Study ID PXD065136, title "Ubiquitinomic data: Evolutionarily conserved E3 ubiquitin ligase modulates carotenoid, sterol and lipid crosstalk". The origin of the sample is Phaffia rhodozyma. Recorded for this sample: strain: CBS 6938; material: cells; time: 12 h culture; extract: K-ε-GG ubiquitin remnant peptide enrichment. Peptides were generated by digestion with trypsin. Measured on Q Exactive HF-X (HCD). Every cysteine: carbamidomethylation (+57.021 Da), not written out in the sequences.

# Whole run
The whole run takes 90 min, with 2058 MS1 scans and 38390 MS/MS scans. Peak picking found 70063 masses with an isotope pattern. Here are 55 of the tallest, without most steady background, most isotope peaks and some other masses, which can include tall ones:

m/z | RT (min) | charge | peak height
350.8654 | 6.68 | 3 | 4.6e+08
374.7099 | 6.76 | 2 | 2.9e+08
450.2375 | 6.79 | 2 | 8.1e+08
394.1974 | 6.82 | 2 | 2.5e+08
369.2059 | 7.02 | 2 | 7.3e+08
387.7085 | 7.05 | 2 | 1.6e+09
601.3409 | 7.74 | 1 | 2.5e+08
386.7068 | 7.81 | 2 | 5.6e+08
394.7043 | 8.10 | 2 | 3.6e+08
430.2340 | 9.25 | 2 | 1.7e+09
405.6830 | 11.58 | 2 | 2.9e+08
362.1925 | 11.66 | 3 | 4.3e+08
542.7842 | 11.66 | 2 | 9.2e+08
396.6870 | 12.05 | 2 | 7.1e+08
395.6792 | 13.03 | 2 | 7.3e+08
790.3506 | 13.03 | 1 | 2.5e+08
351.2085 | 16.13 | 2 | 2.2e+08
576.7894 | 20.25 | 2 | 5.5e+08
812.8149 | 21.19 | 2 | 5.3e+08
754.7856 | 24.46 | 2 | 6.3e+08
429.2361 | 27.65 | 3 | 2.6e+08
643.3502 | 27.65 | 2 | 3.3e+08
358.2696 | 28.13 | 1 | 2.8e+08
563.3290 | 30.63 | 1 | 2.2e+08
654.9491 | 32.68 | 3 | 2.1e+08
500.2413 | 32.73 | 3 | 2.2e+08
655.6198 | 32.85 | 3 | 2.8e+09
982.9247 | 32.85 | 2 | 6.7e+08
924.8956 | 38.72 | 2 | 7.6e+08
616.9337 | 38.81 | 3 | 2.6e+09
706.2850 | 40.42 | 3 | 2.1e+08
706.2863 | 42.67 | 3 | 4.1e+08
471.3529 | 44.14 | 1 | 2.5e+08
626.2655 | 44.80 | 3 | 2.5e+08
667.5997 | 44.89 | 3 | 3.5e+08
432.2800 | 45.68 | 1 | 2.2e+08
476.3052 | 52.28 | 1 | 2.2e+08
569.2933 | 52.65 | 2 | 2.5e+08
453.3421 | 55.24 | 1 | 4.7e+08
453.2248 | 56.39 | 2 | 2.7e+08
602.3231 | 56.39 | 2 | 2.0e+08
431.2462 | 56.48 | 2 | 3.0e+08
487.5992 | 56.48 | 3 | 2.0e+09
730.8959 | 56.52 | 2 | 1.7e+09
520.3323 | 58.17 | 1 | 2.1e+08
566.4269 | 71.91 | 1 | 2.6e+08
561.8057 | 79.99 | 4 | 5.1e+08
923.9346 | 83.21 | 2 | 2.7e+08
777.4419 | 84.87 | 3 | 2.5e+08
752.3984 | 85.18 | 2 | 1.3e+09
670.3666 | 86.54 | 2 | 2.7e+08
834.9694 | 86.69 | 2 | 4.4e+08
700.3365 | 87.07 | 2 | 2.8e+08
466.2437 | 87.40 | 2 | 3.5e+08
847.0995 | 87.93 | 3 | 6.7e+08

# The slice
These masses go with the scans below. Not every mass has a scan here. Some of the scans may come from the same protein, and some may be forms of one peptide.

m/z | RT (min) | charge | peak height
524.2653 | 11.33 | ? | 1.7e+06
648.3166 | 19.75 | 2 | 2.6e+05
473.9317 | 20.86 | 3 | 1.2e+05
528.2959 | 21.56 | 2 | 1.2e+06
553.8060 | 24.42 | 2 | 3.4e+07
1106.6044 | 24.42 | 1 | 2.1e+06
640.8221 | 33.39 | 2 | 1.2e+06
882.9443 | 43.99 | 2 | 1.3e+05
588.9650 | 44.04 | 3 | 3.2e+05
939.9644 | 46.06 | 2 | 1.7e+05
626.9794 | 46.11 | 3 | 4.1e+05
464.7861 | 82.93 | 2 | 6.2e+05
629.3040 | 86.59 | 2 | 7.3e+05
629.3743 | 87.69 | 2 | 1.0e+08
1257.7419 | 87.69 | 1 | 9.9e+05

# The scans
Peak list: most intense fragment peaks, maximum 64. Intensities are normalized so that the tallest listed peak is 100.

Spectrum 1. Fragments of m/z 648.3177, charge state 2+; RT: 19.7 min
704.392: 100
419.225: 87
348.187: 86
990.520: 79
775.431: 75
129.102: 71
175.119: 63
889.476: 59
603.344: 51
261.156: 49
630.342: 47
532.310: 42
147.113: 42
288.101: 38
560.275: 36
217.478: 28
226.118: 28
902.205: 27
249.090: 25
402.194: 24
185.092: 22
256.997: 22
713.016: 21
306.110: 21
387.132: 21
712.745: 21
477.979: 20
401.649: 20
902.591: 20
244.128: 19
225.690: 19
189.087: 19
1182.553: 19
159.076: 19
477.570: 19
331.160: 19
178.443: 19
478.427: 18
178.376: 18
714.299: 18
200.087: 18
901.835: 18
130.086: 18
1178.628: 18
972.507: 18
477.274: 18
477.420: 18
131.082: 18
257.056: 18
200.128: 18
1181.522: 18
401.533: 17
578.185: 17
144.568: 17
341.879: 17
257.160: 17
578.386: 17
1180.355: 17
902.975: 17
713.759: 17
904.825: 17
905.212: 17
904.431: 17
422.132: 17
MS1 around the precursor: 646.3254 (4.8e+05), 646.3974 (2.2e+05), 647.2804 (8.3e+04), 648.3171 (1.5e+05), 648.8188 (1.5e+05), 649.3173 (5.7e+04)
Interpreted peaks:
147.113: y1
261.156: y2
348.187: y3
419.225: y4
532.310: y5
603.344: y6
704.392: y7
775.431: y8
889.476: y9
990.520: y10
159.076: b2
306.110: b3
129.102: y1-H2O
130.086: y1-NH3
244.128: y2-NH3
331.160: y3-NH3
402.194: y4-NH3
972.507: y10-H2O
560.275: y11-H2O++
288.101: b3-H2O
131.082: a2
249.090: int M(ox)T
Hits:
* ASM(ox)TNATALASNK: 99%

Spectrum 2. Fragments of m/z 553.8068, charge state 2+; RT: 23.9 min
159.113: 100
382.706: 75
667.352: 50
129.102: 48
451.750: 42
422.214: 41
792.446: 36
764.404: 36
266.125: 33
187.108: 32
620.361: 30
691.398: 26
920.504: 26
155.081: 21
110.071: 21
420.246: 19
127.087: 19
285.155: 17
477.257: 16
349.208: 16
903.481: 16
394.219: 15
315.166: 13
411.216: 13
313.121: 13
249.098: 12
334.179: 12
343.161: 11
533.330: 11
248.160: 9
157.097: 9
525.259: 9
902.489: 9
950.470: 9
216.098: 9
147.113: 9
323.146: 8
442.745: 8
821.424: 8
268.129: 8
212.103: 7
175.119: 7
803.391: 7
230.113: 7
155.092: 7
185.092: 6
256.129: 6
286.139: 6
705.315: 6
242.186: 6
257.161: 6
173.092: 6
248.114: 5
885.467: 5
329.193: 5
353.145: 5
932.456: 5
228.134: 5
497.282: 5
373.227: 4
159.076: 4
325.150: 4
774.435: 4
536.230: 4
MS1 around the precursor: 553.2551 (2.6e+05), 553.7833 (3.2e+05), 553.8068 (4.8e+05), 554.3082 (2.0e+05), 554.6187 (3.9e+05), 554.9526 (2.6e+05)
Interpreted peaks:
147.113: y1
248.160: y2
349.208: y3
420.246: y4
533.330: y5
620.361: y6
691.398: y7
792.446: y8
920.504: y9
187.108: b2
315.166: b3
129.102: y1-H2O
774.435: y8-H2O
902.489: y9-H2O
903.481: y9-NH3
451.750: y9-H2O++
159.113: a2
Hits:
* SVQTASLATTK: 99%

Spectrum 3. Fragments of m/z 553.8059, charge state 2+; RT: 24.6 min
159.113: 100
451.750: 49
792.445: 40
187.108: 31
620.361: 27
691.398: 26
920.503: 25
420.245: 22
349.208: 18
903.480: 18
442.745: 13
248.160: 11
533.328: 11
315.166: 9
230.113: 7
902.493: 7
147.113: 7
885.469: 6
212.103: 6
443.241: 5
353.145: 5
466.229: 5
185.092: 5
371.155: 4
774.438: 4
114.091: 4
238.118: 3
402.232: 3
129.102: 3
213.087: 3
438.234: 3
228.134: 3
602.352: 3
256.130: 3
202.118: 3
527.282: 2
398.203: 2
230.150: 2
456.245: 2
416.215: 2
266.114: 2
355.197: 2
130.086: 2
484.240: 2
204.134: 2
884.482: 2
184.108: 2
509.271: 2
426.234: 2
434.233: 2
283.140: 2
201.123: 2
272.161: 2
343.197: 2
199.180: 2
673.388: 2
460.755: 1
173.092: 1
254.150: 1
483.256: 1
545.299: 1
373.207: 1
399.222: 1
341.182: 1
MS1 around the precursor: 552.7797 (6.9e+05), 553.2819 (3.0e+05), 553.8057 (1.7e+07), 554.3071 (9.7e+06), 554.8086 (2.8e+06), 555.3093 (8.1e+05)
Same precursor as scan 2. Shared peaks include scan 2's y2, y3, y4, y5, y6, y7, y8 and y9.
Interpreted peaks:
147.113: y1
248.160: y2
349.208: y3
420.245: y4
533.328: y5
620.361: y6
691.398: y7
792.445: y8
920.503: y9
460.755: y9++
187.108: b2
315.166: b3
416.215: b4
129.102: y1-H2O
130.086: y1-NH3
230.150: y2-H2O
402.232: y4-H2O
602.352: y6-H2O
673.388: y7-H2O
774.438: y8-H2O
902.493: y9-H2O
903.480: y9-NH3
451.750: y9-H2O++
398.203: b4-H2O
159.113: a2
173.092: int TA
201.123: int SL
202.118: int QT-CO
212.103: int QT-H2O
228.134: int VQ
230.113: int QT
254.150: int ASL-H2O
272.161: int ASL
343.197: int ASLA
373.207: int TASL
Hits:
* SVQTASLATTK: 99%

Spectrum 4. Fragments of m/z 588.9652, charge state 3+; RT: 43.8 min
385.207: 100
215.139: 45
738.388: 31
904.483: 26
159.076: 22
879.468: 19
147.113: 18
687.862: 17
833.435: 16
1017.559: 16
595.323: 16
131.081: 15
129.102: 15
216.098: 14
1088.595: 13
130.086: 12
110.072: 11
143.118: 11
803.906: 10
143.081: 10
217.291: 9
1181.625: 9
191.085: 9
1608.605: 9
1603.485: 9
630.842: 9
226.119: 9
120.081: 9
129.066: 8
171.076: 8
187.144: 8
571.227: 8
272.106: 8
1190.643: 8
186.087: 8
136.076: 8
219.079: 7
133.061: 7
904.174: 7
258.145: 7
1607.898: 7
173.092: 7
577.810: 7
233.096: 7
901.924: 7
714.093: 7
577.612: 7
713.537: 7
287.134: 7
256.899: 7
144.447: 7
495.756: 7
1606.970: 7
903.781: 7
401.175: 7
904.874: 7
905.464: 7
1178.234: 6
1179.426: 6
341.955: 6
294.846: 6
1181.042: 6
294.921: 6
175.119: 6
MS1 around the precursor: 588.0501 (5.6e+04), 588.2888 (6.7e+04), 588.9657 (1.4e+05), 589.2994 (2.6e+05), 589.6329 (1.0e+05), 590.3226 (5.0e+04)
Interpreted peaks:
147.113: y1
833.435: y7
1017.559: y9
1088.595: y10
595.323: y11++
630.842: y12++
687.862: y13++
738.388: y14++
803.906: y15++
159.076: b2
129.102: y1-H2O
130.086: y1-NH3
258.145: y2-H2O
272.106: b3-H2O
131.081: a2
287.134: int TNA
Hits:
* ASMTNATALASNKDIEK: 99%

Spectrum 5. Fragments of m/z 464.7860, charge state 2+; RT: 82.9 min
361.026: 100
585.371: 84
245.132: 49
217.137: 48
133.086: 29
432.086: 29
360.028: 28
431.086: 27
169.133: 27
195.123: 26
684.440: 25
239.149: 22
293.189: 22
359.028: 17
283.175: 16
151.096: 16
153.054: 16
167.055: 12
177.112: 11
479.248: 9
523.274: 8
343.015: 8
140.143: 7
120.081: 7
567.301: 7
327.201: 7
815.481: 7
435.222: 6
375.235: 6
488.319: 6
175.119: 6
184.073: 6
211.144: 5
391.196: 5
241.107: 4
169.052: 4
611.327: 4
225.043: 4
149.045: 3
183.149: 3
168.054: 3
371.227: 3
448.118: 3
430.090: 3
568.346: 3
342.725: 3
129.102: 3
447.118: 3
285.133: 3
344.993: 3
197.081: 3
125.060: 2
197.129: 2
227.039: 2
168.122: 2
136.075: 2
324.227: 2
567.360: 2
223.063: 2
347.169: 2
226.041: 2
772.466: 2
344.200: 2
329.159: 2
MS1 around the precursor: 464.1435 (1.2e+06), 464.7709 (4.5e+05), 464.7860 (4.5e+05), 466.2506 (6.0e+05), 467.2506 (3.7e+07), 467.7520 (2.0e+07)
Interpreted peaks:
175.119: y1
375.235: y3
488.319: y4
585.371: y5
293.189: y5++
684.440: y6
342.725: y6++
815.481: y7
245.132: b2
344.200: b3
567.360: y5-H2O
568.346: y5-NH3
217.137: a2
324.227: int PLL
Hits:
* LMVPLLSR: 99%

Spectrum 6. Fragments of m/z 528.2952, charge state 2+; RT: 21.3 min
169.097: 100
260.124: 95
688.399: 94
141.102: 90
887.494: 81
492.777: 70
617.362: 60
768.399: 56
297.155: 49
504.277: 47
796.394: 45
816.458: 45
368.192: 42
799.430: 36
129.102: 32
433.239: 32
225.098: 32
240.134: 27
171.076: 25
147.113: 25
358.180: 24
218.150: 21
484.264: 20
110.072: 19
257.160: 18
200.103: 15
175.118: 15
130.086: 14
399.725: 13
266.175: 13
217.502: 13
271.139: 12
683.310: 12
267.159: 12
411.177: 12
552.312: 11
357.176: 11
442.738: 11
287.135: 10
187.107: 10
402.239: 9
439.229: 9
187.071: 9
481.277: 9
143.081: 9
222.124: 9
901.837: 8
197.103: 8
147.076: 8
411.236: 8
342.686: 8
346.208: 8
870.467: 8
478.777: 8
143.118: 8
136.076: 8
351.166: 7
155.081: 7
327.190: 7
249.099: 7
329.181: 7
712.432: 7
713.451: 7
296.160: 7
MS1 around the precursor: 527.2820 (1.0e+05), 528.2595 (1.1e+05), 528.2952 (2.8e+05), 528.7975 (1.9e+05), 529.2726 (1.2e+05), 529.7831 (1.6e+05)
Interpreted peaks:
147.113: y1
218.150: y2
346.208: y3
433.239: y4
504.277: y5
617.362: y6
688.399: y7
816.458: y8
887.494: y9
492.777: y10++
169.097: b2
240.134: b3
368.192: b4
439.229: b5
552.312: b6
129.102: y1-H2O
130.086: y1-NH3
329.181: y3-NH3
799.430: y8-NH3
399.725: y8-H2O++
870.467: y9-NH3
484.264: y10-NH3++
222.124: b3-H2O
351.166: b4-NH3
141.102: a2
411.236: a5
200.103: int AQ
271.139: int AQA
287.135: int ASQ
297.155: int PAQ
481.277: int PAQAL
Hits:
* APAQALASQAK: 99%

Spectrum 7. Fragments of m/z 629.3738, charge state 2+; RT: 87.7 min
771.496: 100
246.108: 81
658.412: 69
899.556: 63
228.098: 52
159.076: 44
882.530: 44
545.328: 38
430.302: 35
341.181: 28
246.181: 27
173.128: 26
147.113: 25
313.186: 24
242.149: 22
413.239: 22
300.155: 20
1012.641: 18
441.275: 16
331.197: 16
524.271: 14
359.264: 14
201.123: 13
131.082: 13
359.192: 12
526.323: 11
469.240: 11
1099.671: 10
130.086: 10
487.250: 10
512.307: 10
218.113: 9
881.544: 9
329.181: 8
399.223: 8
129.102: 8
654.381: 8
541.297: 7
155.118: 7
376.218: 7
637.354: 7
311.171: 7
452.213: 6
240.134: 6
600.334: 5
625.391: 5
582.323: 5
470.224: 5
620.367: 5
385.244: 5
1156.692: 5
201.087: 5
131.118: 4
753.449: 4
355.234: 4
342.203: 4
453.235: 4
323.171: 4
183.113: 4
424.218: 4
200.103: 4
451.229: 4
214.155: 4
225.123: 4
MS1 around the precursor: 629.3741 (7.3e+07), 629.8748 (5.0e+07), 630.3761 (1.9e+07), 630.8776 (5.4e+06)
Interpreted peaks:
147.113: y1
246.181: y2
359.264: y3
430.302: y4
545.328: y5
658.412: y6
771.496: y7
899.556: y8
1012.641: y9
1099.671: y10
1156.692: y11
159.076: b2
246.108: b3
359.192: b4
487.250: b5
600.334: b6
129.102: y1-H2O
130.086: y1-NH3
881.544: y8-H2O
882.530: y8-NH3
441.275: y8-H2O++
228.098: b3-H2O
341.181: b4-H2O
469.240: b5-H2O
470.224: b5-NH3
582.323: b6-H2O
131.082: a2
218.113: a3
331.197: a4
620.367: p-H2O++
173.128: int SL-CO
183.113: int SL-H2O
201.123: int SL
214.155: int LQ-CO
242.149: int LQ
300.155: int LDA
311.171: int SLQ-H2O
329.181: int SLQ
342.203: int LLD
355.234: int LQL
399.223: int DALV
413.239: int LLDA
Hits:
* TGSLQLLDALVK: 99%

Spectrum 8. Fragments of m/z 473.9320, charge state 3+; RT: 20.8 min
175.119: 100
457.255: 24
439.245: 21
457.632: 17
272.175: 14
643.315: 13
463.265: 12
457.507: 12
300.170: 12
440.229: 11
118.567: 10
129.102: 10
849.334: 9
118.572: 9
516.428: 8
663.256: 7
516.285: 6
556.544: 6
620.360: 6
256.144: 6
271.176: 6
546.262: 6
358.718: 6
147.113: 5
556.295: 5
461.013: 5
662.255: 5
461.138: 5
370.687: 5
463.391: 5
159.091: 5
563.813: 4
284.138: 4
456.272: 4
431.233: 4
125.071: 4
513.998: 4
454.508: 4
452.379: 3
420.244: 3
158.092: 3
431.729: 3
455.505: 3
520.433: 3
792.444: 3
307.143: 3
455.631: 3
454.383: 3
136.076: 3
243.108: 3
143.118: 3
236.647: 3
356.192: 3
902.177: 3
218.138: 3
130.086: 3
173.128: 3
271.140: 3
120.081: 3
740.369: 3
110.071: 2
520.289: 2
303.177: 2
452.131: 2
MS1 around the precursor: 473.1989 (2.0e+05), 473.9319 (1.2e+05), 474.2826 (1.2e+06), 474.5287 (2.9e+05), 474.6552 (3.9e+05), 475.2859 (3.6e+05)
Compared with scan 2, this peptide measures about 313.18 Da heavier. Shared peaks include scan 2's y1, y4, y6 and y8.
Interpreted peaks:
147.113: y1
420.244: y4
620.360: y6
792.444: y8
129.102: y1-H2O
130.086: y1-NH3
356.192: b6-H2O++
Hits:
* AK(gg)SVQTASLATTK: 90%

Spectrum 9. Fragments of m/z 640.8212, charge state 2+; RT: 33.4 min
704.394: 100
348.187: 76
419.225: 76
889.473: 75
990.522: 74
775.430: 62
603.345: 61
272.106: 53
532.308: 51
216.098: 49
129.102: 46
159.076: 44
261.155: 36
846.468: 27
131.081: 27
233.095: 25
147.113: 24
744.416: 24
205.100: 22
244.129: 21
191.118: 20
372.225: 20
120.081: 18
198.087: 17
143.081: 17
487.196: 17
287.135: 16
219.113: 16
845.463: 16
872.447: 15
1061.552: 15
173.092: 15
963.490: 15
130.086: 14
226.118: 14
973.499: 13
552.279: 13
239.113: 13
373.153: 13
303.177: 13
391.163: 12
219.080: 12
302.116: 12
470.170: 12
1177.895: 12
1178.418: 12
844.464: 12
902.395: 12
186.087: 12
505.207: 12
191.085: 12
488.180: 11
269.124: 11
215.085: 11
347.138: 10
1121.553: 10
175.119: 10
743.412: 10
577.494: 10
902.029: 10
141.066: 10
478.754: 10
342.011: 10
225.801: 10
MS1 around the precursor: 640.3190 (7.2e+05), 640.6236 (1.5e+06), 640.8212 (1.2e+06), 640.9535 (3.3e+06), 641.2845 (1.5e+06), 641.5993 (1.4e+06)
Interpreted peaks:
147.113: y1
261.155: y2
348.187: y3
419.225: y4
532.308: y5
603.345: y6
704.394: y7
775.430: y8
889.473: y9
990.522: y10
1121.553: y11
159.076: b2
391.163: b4
505.207: b5
129.102: y1-H2O
130.086: y1-NH3
244.129: y2-NH3
872.447: y9-NH3
973.499: y10-NH3
552.279: y11-H2O++
141.066: b2-H2O
272.106: b3-H2O
373.153: b4-H2O
487.196: b5-H2O
488.180: b5-NH3
131.081: a2
173.092: int AT
186.087: int NA
191.085: int SM-CO
198.087: int TN-H2O
205.100: int MT-CO
215.085: int MT-H2O
216.098: int TN
219.080: int SM
233.095: int MT
269.124: int TNA-H2O
287.135: int TNA
347.138: int MTN
Hits:
* ASMTNATALASNK as its M+1 isotope: 99%

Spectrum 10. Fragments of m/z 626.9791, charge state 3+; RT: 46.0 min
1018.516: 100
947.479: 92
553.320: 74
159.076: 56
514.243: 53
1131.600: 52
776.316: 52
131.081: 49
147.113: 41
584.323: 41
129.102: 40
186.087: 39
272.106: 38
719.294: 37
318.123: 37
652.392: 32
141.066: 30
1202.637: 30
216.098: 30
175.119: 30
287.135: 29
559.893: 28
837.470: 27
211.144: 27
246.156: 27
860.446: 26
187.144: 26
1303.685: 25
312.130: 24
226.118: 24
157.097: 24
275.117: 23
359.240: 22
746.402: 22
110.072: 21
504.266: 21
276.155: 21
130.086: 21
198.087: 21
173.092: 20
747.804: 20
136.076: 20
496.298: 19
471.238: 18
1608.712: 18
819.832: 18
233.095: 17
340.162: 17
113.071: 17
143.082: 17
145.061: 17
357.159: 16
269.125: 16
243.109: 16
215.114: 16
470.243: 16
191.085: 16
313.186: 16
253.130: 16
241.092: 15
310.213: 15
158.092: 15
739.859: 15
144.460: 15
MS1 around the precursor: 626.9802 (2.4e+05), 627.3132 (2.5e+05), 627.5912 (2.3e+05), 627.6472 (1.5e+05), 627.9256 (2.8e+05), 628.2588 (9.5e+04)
Against scan 4, this peptide measures about 114.04 Da heavier. Recurring here: scan 4's b2 and y1. Shifted by that mass: that scan's y7 to 947.479, y9 to 1131.600, y10 to 1202.637.
Interpreted peaks:
147.113: y1
276.155: y2
504.266: y4
746.402: y5
860.446: y6
947.479: y7
1018.516: y8
1131.600: y9
1202.637: y10
1303.685: y11
159.076: b2
129.102: y1-H2O
130.086: y1-NH3
141.066: b2-H2O
272.106: b3-H2O
131.081: a2
269.125: int TNA-H2O
287.135: int TNA
Hits:
* ASMTNATALASNK(gg)DIEK: 99%

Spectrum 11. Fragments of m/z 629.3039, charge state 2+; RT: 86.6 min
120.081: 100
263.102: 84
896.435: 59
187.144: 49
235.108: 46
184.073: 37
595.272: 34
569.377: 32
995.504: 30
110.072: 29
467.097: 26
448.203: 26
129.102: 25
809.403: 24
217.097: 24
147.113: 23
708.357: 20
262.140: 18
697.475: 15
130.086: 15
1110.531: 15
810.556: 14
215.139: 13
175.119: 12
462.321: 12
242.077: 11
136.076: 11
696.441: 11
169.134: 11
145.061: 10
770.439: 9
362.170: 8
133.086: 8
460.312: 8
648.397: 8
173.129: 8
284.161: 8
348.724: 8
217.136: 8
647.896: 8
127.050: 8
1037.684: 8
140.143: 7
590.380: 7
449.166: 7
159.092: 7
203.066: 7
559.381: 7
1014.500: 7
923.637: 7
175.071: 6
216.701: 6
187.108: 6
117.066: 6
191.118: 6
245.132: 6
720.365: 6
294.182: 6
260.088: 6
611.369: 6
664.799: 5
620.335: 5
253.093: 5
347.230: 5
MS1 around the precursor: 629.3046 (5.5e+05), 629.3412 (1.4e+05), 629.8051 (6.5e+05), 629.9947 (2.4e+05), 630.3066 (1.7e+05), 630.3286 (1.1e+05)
Interpreted peaks:
147.113: y1
262.140: y2
448.203: y4
595.272: y5
708.357: y6
809.403: y7
896.435: y8
995.504: y9
1110.531: y10
263.102: b2
362.170: b3
129.102: y1-H2O
130.086: y1-NH3
235.108: a2
187.108: int VS
187.144: int TL-CO
215.139: int TL
449.166: int FGED
120.081: immonium F
Hits:
* FDVSTLFGEDK: 99%

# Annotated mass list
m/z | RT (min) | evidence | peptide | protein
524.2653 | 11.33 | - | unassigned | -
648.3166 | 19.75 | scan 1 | ASM(ox)TNATALASNK | Elongation factor 3 (A0A0F7SH72)
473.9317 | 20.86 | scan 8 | AK(gg)SVQTASLATTK | Elongation factor 3 (A0A0F7SH72)
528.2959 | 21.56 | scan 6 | APAQALASQAK | Elongation factor 3 (A0A0F7SH72)
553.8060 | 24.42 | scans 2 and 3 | SVQTASLATTK | Elongation factor 3 (A0A0F7SH72)
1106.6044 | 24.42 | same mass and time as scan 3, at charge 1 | SVQTASLATTK | Elongation factor 3 (A0A0F7SH72)
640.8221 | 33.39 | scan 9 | ASMTNATALASNK as its M+1 isotope | Elongation factor 3 (A0A0F7SH72)
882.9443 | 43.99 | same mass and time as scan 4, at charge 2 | ASMTNATALASNKDIEK | Elongation factor 3 (A0A0F7SH72)
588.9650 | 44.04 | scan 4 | ASMTNATALASNKDIEK | Elongation factor 3 (A0A0F7SH72)
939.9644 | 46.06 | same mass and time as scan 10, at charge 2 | ASMTNATALASNK(gg)DIEK | Elongation factor 3 (A0A0F7SH72)
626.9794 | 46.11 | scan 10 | ASMTNATALASNK(gg)DIEK | Elongation factor 3 (A0A0F7SH72)
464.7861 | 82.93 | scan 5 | LMVPLLSR | Elongation factor 3 (A0A0F7SH72)
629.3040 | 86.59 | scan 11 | FDVSTLFGEDK | Elongation factor 3 (A0A0F7SH72)
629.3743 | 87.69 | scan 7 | TGSLQLLDALVK | Elongation factor 3 (A0A0F7SH72)
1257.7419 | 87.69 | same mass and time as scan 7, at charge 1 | TGSLQLLDALVK | Elongation factor 3 (A0A0F7SH72)

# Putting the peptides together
- Scans 1, 2, 3, 4, 5, 6, 7, 8, 9, 10 and 11: 8 peptides of Elongation factor 3 (A0A0F7SH72, Phaffia rhodozyma). These scans cover residues 4-25, 97-109, 141-152, 186-202 and 241-248 of its 1040 residues.